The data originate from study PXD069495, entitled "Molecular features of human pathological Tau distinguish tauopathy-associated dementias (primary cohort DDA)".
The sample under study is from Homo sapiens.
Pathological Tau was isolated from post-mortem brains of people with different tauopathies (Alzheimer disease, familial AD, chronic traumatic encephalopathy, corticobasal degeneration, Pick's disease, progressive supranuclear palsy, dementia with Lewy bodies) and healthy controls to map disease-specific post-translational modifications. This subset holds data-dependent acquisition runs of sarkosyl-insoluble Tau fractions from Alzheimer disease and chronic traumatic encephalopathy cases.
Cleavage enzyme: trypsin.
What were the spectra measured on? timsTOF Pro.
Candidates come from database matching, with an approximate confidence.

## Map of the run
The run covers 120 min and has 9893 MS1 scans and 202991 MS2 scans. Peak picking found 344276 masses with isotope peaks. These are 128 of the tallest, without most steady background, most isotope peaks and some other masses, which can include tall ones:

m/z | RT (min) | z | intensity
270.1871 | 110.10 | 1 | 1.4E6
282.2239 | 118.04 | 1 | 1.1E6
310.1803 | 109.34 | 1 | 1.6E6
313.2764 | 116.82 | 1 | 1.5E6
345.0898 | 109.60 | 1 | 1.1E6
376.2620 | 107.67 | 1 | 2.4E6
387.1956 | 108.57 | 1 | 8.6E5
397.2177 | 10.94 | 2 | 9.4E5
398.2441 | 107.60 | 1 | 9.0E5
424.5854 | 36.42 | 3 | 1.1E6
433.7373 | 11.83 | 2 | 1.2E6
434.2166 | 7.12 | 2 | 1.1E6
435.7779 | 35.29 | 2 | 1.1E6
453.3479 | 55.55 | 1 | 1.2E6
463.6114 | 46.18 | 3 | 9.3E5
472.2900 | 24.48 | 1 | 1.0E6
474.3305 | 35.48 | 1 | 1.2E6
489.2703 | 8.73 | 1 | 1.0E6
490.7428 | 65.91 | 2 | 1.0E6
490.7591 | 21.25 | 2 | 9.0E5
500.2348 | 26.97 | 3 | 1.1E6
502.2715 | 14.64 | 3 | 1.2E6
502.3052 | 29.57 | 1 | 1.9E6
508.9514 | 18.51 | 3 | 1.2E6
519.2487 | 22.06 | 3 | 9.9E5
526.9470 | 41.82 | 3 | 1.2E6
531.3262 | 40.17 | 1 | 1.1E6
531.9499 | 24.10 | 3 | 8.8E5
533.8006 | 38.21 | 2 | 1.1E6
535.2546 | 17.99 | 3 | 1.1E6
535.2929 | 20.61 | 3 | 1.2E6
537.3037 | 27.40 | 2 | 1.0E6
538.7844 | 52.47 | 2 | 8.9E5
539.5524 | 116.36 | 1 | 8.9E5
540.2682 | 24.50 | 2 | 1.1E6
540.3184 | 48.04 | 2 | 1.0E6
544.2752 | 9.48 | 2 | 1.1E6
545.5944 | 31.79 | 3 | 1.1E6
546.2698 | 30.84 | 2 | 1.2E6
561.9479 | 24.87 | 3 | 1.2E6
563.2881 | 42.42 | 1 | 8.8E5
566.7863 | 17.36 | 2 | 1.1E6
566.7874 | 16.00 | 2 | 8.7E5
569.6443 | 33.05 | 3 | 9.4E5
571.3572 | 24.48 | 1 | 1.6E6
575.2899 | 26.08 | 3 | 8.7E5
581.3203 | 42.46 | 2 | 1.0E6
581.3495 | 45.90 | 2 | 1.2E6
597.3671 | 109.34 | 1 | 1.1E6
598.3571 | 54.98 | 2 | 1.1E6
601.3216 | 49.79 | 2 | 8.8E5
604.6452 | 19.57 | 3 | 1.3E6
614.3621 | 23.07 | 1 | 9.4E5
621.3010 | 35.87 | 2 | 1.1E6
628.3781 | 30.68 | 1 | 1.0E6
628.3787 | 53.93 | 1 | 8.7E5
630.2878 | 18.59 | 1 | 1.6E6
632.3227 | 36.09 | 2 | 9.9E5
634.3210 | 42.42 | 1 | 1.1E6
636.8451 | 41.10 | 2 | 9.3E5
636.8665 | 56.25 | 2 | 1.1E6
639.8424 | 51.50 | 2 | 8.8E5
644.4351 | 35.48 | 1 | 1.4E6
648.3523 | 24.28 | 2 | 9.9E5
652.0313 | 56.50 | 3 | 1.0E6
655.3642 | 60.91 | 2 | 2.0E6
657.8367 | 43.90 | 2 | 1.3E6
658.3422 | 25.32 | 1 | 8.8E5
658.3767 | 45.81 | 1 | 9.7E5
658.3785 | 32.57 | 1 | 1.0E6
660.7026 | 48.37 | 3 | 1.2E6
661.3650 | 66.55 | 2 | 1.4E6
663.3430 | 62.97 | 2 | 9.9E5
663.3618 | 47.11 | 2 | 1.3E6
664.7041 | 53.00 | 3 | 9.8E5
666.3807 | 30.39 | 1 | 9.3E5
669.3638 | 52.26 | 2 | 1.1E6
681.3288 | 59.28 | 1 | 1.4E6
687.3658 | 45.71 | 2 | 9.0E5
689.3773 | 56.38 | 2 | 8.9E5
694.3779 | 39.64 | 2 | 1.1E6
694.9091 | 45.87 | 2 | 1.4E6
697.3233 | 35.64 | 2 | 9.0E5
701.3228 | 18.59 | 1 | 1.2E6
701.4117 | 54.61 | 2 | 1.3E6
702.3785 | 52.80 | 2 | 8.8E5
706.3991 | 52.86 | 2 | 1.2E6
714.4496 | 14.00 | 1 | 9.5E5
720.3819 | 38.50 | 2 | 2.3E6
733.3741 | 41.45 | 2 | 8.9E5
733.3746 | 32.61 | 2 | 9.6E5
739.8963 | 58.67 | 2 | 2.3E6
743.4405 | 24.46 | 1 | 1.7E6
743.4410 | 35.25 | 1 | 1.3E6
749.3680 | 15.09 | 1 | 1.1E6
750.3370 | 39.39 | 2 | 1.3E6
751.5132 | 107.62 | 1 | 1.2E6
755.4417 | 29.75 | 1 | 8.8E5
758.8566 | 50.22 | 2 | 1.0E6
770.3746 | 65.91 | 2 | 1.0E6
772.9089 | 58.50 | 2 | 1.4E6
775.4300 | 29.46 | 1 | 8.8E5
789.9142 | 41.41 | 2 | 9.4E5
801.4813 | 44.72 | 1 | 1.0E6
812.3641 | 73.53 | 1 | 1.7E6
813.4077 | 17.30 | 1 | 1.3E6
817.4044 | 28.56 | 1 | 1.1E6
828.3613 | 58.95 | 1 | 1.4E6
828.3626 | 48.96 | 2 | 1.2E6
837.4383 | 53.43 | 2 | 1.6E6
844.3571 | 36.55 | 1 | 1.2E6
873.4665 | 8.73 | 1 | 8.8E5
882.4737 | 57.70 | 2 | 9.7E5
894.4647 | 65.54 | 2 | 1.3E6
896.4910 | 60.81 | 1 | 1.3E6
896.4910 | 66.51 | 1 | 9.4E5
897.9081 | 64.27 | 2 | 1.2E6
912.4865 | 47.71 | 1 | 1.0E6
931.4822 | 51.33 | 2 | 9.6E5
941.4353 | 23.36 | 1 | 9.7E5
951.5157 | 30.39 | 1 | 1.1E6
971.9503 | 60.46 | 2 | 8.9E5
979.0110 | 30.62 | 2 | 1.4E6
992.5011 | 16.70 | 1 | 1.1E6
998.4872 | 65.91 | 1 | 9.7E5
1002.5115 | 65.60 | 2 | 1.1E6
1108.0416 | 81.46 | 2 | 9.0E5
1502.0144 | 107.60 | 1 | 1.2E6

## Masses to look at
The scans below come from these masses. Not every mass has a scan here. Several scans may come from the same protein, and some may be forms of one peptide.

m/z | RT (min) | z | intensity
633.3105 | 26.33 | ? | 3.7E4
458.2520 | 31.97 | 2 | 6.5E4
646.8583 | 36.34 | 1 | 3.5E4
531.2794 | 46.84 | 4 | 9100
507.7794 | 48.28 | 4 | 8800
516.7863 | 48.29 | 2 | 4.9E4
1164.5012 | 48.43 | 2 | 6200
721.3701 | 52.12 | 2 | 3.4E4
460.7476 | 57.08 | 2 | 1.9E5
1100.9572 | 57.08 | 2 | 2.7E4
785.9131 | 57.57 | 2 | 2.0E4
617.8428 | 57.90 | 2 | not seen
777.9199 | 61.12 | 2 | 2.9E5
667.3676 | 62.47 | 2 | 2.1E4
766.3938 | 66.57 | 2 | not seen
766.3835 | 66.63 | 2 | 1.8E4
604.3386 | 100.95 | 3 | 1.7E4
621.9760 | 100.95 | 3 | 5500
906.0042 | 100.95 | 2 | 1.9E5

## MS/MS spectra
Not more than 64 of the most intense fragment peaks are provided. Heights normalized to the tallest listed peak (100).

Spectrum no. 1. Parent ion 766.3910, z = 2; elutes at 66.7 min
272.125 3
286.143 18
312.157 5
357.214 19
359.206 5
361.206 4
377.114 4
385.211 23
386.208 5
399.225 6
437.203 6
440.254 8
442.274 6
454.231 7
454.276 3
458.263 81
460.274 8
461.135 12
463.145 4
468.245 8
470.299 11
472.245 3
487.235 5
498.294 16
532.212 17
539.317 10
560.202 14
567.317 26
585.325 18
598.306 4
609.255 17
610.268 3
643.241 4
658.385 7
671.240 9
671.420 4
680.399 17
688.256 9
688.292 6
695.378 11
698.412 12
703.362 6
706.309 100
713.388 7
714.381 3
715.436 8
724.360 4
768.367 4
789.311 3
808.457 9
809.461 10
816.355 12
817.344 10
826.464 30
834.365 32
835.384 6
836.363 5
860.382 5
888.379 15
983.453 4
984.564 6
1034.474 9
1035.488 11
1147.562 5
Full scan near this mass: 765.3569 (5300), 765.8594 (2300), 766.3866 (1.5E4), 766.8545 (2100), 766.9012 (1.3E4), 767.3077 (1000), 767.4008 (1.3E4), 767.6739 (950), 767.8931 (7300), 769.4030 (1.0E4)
Leading candidate: LGDVISIQPC[+47.9847]PDVK 90%
Ion assignments: y3 at 361.21; y4 at 458.26; y5 at 609.26; y6 at 706.31; y7 at 834.37; y9 at 1034.47; y10 at 1147.56; b3 at 286.14; b4 at 385.21; b5 at 498.29; b6 at 585.33; b7 at 698.41; b8 at 826.46; y4-H2O at 440.25; y6-H2O at 688.29; y7-H2O at 816.36; y7-NH3 at 817.34; b6-H2O at 567.32; b7-H2O at 680.40; b8-H2O at 808.46; a4 at 357.21; a5 at 470.30; internal GDV at 272.13; internal PDV at 312.16; internal QPC[+47.9847] at 377.11; internal PC[+47.9847]PD at 461.14; internal PC[+47.9847]PDV at 560.20; b8-H2O 13C at 809.46

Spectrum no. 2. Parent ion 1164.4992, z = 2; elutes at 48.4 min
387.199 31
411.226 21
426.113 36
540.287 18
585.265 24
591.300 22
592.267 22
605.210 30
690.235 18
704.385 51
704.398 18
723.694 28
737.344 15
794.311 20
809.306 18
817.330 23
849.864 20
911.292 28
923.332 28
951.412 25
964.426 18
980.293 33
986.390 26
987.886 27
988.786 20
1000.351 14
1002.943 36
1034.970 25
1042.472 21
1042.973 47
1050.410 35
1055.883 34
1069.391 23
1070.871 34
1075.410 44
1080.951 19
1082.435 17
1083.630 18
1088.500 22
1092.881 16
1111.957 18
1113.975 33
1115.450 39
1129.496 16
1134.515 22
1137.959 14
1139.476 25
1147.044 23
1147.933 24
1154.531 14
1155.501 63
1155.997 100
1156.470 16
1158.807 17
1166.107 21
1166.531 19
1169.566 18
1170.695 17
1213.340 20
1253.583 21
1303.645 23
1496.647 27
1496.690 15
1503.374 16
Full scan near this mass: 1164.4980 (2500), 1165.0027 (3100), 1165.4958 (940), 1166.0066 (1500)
Leading candidate: EDEEESLNEVGYDDIGGC[+71.0371]RK 90%
Ion assignments: y5 at 591.30; y6 at 704.39; y10 at 1154.53; y11 at 1253.58; y13 at 1496.69; y18++ at 1042.47; b9 at 1075.41; b10-H2O at 1156.47; b19-H2O++ at 1082.44; precursor-H2O++ at 1155.50; precursor-NH3++ at 1156.00; y18++ 13C at 1042.97

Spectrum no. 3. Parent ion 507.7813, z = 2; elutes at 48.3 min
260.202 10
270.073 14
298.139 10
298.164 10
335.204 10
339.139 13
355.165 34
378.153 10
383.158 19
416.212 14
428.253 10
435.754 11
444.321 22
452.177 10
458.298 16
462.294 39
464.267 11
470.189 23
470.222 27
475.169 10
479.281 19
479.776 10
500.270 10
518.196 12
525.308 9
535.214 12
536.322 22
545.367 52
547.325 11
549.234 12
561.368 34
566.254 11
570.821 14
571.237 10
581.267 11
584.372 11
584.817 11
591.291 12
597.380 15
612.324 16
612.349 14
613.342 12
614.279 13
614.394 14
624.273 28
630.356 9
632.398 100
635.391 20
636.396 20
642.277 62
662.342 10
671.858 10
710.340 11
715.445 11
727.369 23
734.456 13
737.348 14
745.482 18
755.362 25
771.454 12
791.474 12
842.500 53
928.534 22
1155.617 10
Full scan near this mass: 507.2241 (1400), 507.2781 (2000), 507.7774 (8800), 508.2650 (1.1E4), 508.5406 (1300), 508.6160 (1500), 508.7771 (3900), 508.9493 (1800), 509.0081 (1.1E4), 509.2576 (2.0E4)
Leading candidate: GDD[-18.0106]LSTAILK 80%; or GD[-18.0106]DLSTAILK 10%
Ion assignments (first sequence): y4 at 444.32; y5 at 545.37; y6 at 632.40; y7 at 745.48; y8 at 842.50; b3 at 270.07; b4 at 383.16; b5 at 470.19; b6 at 571.24; b7 at 642.28; b8 at 755.36; y6-H2O at 614.39; b5-H2O at 452.18; b8-H2O at 737.35; a4 at 355.17; a7 at 614.28; a8 at 727.37; internal D[-18.0106]LS at 298.14

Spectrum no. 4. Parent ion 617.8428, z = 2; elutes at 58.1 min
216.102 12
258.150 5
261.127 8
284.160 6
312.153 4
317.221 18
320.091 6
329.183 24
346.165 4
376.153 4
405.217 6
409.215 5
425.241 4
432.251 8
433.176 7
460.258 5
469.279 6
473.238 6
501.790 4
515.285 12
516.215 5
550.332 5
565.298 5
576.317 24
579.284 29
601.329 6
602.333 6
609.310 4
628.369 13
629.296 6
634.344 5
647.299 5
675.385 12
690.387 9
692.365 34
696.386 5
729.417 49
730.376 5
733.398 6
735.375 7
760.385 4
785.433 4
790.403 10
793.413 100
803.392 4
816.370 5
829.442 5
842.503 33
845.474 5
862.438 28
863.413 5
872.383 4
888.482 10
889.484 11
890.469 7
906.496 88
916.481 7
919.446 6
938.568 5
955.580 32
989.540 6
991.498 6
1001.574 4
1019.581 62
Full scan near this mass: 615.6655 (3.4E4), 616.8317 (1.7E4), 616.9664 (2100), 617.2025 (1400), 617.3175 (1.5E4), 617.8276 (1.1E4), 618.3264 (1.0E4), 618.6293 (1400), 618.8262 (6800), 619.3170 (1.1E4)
Leading candidate: SQLLTLM[+15.9949]DGLK 99%
Ion assignments: y3 at 317.22; y4 at 432.25; y5 at 579.28; y6 at 692.37; y7 at 793.41; y8 at 906.50; y9 at 1019.58; b2 at 216.10; b3 at 329.18; y5-CH4SO at 515.29; y6-CH4SO at 628.37; y7-CH4SO at 729.42; y8-CH4SO at 842.50; y8-H2O at 888.48; y8-NH3 at 889.48; y9-CH4SO at 955.58; y9-H2O at 1001.57; y9-NH3++ at 501.79; b3-NH3 at 312.15; b4-NH3 at 425.24; b7-H2O at 785.43; internal LM[+15.9949] at 261.13; internal M[+15.9949]DG at 320.09; internal LM[+15.9949]D at 376.15; internal LM[+15.9949]DG at 433.18

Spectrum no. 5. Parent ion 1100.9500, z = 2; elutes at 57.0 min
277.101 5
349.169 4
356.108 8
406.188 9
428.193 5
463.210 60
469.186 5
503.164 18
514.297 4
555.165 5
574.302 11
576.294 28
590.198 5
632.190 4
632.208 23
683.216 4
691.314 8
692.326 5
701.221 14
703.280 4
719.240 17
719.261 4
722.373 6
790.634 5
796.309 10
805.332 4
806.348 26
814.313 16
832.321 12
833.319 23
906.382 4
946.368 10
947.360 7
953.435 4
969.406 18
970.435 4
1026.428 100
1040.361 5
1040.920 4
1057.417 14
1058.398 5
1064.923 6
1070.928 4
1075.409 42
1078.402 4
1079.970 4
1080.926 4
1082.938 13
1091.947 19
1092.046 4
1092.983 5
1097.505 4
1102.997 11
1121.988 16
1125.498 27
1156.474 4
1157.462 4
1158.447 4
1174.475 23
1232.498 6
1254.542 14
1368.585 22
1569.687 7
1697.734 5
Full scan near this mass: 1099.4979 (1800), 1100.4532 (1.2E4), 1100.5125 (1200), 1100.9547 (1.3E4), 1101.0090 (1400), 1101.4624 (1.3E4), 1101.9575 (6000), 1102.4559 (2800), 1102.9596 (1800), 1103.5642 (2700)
Leading candidate: EDEEESLNEVGYDDIGGC[+71.0371]R as its M+1 isotope 90%
Ion assignments: y2 at 349.17; y3 at 406.19; y4 at 463.21; y5 at 576.29; y6 at 691.31; y7 at 806.35; y8 at 969.41; y9 at 1026.43; y10 at 1125.50; y11 at 1254.54; y12 at 1368.59; y15 at 1697.73; b4 at 503.16; b5 at 632.21; b6 at 719.24; b7 at 832.32; b8 at 946.37; b9 at 1075.41; b10 at 1174.48; b3-H2O at 356.11; b6-H2O at 701.22; b7-H2O at 814.31; b9-NH3 at 1058.40; b10-H2O at 1156.47; b10-NH3 at 1157.46; precursor-NH3++ at 1091.95; b7 13C at 833.32

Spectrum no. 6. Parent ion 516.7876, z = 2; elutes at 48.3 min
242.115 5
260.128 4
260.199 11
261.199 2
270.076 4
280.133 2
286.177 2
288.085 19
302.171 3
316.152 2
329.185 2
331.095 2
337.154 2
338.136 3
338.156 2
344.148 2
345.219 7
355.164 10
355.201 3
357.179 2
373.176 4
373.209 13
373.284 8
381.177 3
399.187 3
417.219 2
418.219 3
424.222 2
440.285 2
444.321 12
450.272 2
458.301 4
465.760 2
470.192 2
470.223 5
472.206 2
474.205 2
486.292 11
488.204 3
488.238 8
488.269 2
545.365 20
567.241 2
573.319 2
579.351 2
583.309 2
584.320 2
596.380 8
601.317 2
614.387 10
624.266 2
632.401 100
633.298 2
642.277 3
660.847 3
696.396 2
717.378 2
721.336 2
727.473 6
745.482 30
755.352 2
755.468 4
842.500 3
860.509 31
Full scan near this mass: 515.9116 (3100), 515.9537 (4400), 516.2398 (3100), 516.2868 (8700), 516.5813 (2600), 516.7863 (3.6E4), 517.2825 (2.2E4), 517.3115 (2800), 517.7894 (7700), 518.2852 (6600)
Leading candidate: GDDLSTAILK 99%
Ion assignments: y2 at 260.20; y3 at 373.28; y4 at 444.32; y5 at 545.37; y6 at 632.40; y7 at 745.48; y8 at 860.51; y9++ at 488.27; b3 at 288.09; b5 at 488.20; y6-H2O at 614.39; y7-H2O at 727.47; y8-H2O at 842.50; b3-H2O at 270.08; b5-H2O at 470.19; b7-H2O at 642.28; b8-H2O at 755.35; internal STA-H2O at 242.12; internal STA at 260.13; internal TAI at 286.18; internal LST at 302.17; internal DLS at 316.15; internal DDL at 344.15; internal LSTA at 373.21

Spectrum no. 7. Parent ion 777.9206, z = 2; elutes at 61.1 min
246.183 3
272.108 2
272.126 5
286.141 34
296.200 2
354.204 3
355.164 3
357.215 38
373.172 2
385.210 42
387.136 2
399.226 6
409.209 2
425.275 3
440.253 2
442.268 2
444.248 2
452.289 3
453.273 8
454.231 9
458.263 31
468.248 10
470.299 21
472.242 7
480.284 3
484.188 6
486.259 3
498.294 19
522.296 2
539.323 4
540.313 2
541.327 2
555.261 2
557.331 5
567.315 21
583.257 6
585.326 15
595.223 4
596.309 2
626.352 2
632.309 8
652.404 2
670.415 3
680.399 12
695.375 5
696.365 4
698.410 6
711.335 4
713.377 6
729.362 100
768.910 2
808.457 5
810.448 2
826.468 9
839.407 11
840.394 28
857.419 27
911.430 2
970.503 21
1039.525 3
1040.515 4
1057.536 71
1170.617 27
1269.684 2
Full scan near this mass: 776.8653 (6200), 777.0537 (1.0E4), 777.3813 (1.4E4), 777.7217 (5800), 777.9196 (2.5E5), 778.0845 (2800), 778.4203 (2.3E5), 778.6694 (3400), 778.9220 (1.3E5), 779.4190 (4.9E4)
Compared with scan 1, this peptide measures about 23.06 Da heavier. Shared peaks include that scan's b3, b4, b5, b6, b7, b8 and y4. Shifted by that mass: scan 1's y5 to 632.31, y6 to 729.36, y7 to 857.42, y9 to 1057.54, y10 to 1170.62.
Leading candidate: LGDVISIQPC[+71.0371]PDVK 99%
Ion assignments: y2 at 246.18; y4 at 458.26; y5 at 632.31; y6 at 729.36; y7 at 857.42; y8 at 970.50; y9 at 1057.54; y10 at 1170.62; y11 at 1269.68; b3 at 286.14; b4 at 385.21; b5 at 498.29; b6 at 585.33; b7 at 698.41; b8 at 826.47; y4-H2O at 440.25; y7-H2O at 839.41; y7-NH3 at 840.39; y9-H2O at 1039.53; y9-NH3 at 1040.52; b5-H2O at 480.28; b6-H2O at 567.32; b7-H2O at 680.40; b8-H2O at 808.46; a4 at 357.22; a5 at 470.30; a6 at 557.33; a7 at 670.42; precursor-H2O++ at 768.91; internal PC[+71.0371] at 272.11; internal GDV at 272.13; internal C[+71.0371]PD at 387.14; internal ISIQ at 442.27; internal PC[+71.0371]PD at 484.19; internal PC[+71.0371]PDV at 583.26

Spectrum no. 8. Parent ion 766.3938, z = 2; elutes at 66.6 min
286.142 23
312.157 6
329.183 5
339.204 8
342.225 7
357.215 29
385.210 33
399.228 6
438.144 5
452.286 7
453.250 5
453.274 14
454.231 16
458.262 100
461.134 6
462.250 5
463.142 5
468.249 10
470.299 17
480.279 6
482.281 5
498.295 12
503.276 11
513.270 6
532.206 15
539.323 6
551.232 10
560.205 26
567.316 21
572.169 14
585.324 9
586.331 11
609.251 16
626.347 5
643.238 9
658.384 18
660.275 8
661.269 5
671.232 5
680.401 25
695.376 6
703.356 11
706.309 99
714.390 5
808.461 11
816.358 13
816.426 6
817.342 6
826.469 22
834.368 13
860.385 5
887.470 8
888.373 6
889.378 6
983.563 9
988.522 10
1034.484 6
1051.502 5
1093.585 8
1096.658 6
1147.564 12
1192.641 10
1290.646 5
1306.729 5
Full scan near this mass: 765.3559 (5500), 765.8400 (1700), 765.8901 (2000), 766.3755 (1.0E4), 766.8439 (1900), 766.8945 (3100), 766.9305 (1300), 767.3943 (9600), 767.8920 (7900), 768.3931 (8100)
The same precursor as scan 1 and at about the same time. The peaks in common include scan 1's b6, b8, y4, y5, y6, y7, y9 and y10.
Leading candidate: LGDVISIQPC[+47.9847]PDVK 90%
Ion assignments: y4 at 458.26; y5 at 609.25; y6 at 706.31; y7 at 834.37; y9 at 1034.48; y10 at 1147.56; b3 at 286.14; b4 at 385.21; b5 at 498.30; b6 at 585.32; b8 at 826.47; y7-H2O at 816.36; y7-NH3 at 817.34; b5-H2O at 480.28; b6-H2O at 567.32; b7-H2O at 680.40; b8-H2O at 808.46; a4 at 357.22; a5 at 470.30; internal PDV at 312.16; internal SIQ at 329.18; internal IQP at 339.20; internal PC[+47.9847]PD at 461.13; internal PC[+47.9847]PDV at 560.21

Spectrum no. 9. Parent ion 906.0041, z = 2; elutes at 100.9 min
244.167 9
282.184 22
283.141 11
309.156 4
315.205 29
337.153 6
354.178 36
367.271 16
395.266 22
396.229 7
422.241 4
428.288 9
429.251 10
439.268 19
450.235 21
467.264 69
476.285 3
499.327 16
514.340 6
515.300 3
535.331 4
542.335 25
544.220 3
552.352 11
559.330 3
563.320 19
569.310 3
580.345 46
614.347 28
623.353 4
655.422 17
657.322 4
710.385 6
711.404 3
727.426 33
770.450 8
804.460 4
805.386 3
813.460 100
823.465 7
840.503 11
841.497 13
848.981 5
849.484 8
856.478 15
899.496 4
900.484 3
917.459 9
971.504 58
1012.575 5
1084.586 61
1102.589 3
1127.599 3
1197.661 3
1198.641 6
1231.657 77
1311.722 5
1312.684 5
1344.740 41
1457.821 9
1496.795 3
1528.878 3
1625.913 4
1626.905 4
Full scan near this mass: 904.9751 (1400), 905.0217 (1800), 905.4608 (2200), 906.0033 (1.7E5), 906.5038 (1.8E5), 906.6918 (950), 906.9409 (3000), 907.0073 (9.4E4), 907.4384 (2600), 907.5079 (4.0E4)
Leading candidate: NAPAIIFIDELDAIAPK 99%
Ion assignments: y2 at 244.17; y3 at 315.21; y4 at 428.29; y5 at 499.33; y6 at 614.35; y8 at 856.48; y9 at 971.50; y11 at 1231.66; y12 at 1344.74; y13 at 1457.82; y14 at 1528.88; y15 at 1625.91; y15++ at 813.46; y16++ at 848.98; b3 at 283.14; b4 at 354.18; b5 at 467.26; b6 at 580.35; b7 at 727.43; b8 at 840.50; b10 at 1084.59; b11 at 1197.66; b12 at 1312.68; b14 at 1496.80; y15-H2O++ at 804.46; b4-NH3 at 337.15; b5-NH3 at 450.24; b6-NH3 at 563.32; b7-NH3 at 710.39; b8-NH3 at 823.47; a5 at 439.27; a6 at 552.35; internal PAI at 282.18; internal PAII at 395.27; internal PAIIF at 542.34; internal PAIIFI at 655.42; y16++ 13C at 849.48; y15 13C at 1626.91

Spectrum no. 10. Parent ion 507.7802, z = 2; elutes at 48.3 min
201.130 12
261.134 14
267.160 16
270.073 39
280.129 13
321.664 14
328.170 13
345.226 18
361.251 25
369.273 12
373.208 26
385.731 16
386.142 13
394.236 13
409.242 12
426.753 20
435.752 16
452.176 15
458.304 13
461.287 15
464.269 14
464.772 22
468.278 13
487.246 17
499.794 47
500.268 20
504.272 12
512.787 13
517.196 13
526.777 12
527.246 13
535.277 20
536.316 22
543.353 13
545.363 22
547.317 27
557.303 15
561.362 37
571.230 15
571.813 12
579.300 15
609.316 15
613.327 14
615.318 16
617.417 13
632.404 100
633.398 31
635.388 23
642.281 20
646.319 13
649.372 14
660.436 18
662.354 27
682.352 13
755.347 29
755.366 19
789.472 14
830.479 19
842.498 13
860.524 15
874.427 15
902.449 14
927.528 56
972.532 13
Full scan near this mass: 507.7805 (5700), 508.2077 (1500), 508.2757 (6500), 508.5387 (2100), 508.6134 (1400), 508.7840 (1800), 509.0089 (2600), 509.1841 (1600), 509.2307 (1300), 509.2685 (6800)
Leading candidate: GD[-18.0106]DLSTAILK 50%; or GDD[-18.0106]LSTAILK 40%
Ion assignments (first sequence): y5 at 545.36; y6 at 632.40; y8 at 860.52; b3 at 270.07; b6 at 571.23; b7 at 642.28; b8 at 755.37; y8-H2O at 842.50; b5-H2O at 452.18

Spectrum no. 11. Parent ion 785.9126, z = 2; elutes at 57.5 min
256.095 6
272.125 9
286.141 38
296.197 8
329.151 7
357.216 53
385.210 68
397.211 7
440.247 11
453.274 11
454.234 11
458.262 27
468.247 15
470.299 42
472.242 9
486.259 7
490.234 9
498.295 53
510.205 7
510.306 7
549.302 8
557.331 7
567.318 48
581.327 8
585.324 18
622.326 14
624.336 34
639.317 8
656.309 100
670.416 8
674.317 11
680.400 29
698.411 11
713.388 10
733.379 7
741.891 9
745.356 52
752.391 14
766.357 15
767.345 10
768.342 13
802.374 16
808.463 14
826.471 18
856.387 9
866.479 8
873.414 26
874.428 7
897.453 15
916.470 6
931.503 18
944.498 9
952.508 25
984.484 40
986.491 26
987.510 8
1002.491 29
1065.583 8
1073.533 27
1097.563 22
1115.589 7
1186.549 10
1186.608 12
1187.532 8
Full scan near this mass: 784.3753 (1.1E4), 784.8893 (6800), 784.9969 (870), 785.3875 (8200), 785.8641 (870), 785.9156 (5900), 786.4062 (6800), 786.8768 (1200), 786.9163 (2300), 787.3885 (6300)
Against scan 7, this peptide measures about 15.98 Da heavier. The peaks in common include scan 7's b3, b4, b5, b6, b7, b8 and y4. Moved by the same mass: scan 7's y6 to 745.36, y7 to 873.41, y8 to 986.49, y9 to 1073.53, y10 to 1186.61.
Leading candidate: LGDVISIQP[+15.9949]C[+71.0371]PDVK 70%
Ion assignments: y4 at 458.26; y6 at 745.36; y7 at 873.41; y8 at 986.49; y9 at 1073.53; y10 at 1186.61; b3 at 286.14; b4 at 385.21; b5 at 498.30; b6 at 585.32; b7 at 698.41; b8 at 826.47; y4-H2O at 440.25; y7-NH3 at 856.39; b6-H2O at 567.32; b7-H2O at 680.40; b8-H2O at 808.46; a4 at 357.22; a5 at 470.30; a6 at 557.33; a7 at 670.42; internal GDV at 272.13

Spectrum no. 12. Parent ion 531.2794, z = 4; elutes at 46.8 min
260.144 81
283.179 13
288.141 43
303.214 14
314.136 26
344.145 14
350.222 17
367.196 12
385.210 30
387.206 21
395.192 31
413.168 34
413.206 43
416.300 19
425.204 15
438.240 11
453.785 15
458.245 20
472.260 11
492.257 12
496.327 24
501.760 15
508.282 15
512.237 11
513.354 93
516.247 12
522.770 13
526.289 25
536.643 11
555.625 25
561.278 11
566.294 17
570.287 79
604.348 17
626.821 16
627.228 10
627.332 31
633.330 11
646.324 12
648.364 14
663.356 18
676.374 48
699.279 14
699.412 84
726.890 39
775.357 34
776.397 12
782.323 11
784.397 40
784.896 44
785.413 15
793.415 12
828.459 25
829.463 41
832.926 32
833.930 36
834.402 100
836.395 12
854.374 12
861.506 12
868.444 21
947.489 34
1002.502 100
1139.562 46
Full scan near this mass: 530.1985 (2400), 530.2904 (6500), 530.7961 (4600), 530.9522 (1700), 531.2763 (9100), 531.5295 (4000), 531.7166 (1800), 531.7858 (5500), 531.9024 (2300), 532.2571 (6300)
Leading candidate: C[+71.0371]IVAPDTVIHC[+71.0371]EGEPIKR 99%
Ion assignments: y2 at 303.21; y3 at 416.30; y4 at 513.35; y6 at 699.41; y7 at 828.46; y8 at 1002.50; y8++ at 501.76; y9 at 1139.56; y9++ at 570.29; y10++ at 626.82; y11++ at 676.37; y12++ at 726.89; y13++ at 784.40; y14++ at 832.93; y14+++ at 555.63; y15++ at 868.44; b2 at 288.14; b3 at 387.21; b4 at 458.25; y4-NH3 at 496.33; y9-H2O++ at 561.28; a2 at 260.14; internal PDT at 314.14; internal VIH at 350.22; internal EGEP at 413.17; internal PDTV at 413.21; internal PDTVI at 526.29; y13++ 13C at 784.90

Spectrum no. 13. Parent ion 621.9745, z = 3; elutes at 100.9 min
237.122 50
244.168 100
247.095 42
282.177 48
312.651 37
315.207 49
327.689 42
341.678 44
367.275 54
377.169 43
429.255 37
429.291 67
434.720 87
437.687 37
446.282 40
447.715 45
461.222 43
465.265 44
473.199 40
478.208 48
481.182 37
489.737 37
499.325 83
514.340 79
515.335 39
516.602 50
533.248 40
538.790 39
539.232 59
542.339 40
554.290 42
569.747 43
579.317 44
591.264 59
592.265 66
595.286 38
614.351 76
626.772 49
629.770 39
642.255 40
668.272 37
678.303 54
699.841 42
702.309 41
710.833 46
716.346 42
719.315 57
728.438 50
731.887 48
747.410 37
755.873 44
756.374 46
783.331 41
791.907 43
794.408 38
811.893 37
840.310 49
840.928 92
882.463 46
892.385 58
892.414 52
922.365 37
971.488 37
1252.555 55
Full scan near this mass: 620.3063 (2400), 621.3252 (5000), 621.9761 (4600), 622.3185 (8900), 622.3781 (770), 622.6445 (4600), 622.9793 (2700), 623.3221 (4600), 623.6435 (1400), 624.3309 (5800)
Leading candidate: NAPAIIFIDELDAIAPK plus an iron(III) ion in place of three protons (+52.911 Da), site not determined 40%
Ion assignments: y2 at 244.17; y3 at 315.21; y5 at 499.33; y6 at 614.35; y13++ at 755.87; y13++ 13C at 756.37

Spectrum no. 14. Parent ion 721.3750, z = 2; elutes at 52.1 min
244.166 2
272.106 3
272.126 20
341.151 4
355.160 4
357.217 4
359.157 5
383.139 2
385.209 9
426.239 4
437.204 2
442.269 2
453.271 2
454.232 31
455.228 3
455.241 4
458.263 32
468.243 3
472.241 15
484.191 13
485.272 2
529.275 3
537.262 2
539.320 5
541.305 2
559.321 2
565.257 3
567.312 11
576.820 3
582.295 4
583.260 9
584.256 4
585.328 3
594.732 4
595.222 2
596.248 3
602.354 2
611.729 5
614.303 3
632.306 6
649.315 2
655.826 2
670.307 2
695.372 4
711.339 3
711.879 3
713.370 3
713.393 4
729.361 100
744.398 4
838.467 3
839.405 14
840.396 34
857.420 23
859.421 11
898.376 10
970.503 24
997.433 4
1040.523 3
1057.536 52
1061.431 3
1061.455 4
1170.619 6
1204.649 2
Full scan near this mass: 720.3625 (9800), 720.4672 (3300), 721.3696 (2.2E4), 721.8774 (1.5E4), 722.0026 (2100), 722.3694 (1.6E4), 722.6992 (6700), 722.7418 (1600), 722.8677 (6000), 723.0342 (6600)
Compared with scan 7, this peptide measures about 113.09 Da lighter. Shared peaks include scan 7's y4, y5, y6, y7, y8, y9 and y10. Shifted by that mass: that scan's b4 to 272.13 (b3 here), b5 to 385.21 (b4 here), b6 to 472.24 (b5 here), b7 to 585.33 (b6 here), b8 to 713.39 (b7 here).
Leading candidate: GDVISIQPC[+71.0371]PDVK 99%
Ion assignments: y4 at 458.26; y5 at 632.31; y6 at 729.36; y7 at 857.42; y8 at 970.50; y9 at 1057.54; y9++ at 529.28; y10 at 1170.62; b3 at 272.13; b4 at 385.21; b5 at 472.24; b6 at 585.33; b7 at 713.39; y5-H2O at 614.30; y7-H2O at 839.41; y7-NH3 at 840.40; y9-NH3 at 1040.52; b5-H2O at 454.23; b6-H2O at 567.31; b7-H2O at 695.37; a4 at 357.22; internal PC[+71.0371] at 272.11; internal SIQP at 426.24; internal ISIQ at 442.27; internal PC[+71.0371]PD at 484.19; internal PC[+71.0371]PDV at 583.26

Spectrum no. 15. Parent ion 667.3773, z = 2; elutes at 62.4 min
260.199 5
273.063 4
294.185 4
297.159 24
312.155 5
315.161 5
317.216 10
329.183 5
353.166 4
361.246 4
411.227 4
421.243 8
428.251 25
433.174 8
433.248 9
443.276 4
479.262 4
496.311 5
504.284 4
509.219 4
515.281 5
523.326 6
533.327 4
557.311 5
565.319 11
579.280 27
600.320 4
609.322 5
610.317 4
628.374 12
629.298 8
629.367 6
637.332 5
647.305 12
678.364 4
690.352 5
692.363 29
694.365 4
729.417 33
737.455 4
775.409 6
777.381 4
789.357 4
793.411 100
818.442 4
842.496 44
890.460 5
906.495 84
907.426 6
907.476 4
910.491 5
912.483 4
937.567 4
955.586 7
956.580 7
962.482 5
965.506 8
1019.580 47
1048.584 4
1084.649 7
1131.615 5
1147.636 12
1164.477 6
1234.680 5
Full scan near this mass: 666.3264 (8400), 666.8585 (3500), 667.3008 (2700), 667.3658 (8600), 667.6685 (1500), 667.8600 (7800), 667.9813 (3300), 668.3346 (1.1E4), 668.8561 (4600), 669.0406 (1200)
Against scan 4, the neutral mass is about 99.07 Da heavier. The peaks in common include that scan's y3, y5, y6, y7, y8 and y9. Shifted by that mass: scan 4's b3 to 428.25 (b4 here).
Leading candidate: VSQLLTLM[+15.9949]DGLK 99%
Ion assignments: y2 at 260.20; y3 at 317.22; y5 at 579.28; y6 at 692.36; y7 at 793.41; y8 at 906.50; y9 at 1019.58; y10 at 1147.64; y11 at 1234.68; b4 at 428.25; y5-CH4SO at 515.28; y7-CH4SO at 729.42; y7-H2O at 775.41; y8-CH4SO at 842.50; y9-CH4SO at 955.59; y10-H2O++ at 565.32; y11-NH3++ at 609.32; b4-NH3 at 411.23; b5-H2O at 523.33; b7-H2O at 737.46; internal SQL at 329.18; internal LM[+15.9949]DG at 433.17

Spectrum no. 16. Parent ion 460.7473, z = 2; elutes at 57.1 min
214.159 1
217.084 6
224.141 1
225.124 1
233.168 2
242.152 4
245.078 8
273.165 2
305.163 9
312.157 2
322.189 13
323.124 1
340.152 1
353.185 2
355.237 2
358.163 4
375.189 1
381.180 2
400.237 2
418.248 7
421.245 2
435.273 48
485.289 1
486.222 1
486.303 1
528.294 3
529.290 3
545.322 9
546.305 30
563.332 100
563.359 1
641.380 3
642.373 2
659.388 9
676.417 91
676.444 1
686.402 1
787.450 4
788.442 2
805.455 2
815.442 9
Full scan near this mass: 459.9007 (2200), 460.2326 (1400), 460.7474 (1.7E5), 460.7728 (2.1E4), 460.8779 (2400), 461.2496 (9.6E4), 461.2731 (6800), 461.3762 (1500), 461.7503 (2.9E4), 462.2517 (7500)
Leading candidate: DELQLFR 99%
Ion assignments: y2 at 322.19; y3 at 435.27; y4 at 563.33; y5 at 676.42; y6 at 805.46; b2 at 245.08; b3 at 358.16; b4 at 486.22; y2-NH3 at 305.16; y3-NH3 at 418.25; y4-H2O at 545.32; y4-NH3 at 546.31; y5-NH3 at 659.39; y6-H2O at 787.45; b3-H2O at 340.15; a2 at 217.08; internal LQ at 242.15; internal LQL at 355.24

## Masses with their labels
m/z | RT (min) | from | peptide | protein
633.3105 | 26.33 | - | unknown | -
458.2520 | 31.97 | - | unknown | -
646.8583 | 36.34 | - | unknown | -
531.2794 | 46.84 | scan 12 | C[+71.0371]IVAPDTVIHC[+71.0371]EGEPIKR | VCP
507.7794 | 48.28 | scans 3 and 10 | GDD[-18.0106]LSTAILK (site uncertain) | VCP
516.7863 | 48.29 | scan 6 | GDDLSTAILK | VCP
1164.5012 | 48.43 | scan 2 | EDEEESLNEVGYDDIGGC[+71.0371]RK | VCP
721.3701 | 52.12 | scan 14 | GDVISIQPC[+71.0371]PDVK | VCP
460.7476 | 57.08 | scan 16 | DELQLFR | VCP
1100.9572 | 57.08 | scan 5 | EDEEESLNEVGYDDIGGC[+71.0371]R as its M+1 isotope | VCP
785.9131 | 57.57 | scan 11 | LGDVISIQP[+15.9949]C[+71.0371]PDVK (uncertain) | VCP, if the peptide is right
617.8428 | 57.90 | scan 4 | SQLLTLM[+15.9949]DGLK | VCP
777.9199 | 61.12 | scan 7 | LGDVISIQPC[+71.0371]PDVK | VCP
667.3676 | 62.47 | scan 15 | VSQLLTLM[+15.9949]DGLK | VCP
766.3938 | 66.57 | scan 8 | LGDVISIQPC[+47.9847]PDVK | VCP
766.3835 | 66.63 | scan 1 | LGDVISIQPC[+47.9847]PDVK | VCP
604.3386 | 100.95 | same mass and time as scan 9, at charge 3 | NAPAIIFIDELDAIAPK | VCP
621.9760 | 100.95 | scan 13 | NAPAIIFIDELDAIAPK plus an iron(III) ion in place of three protons (+52.911 Da), site not determined (only a guess) | VCP, if the peptide is right
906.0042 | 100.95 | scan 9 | NAPAIIFIDELDAIAPK | VCP

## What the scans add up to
- Scans 1, 2, 3, 4, 5, 6, 7, 8, 9, 10, 12, 14, 15 and 16: 10 peptides of Transitional endoplasmic reticulum ATPase (VCP, P55072). These scans cover residues 9-18, 47-53, 96-109, 174-211, 296-312 and 325-336 of its 806 residues. Scans 11 and 13 may belong here too.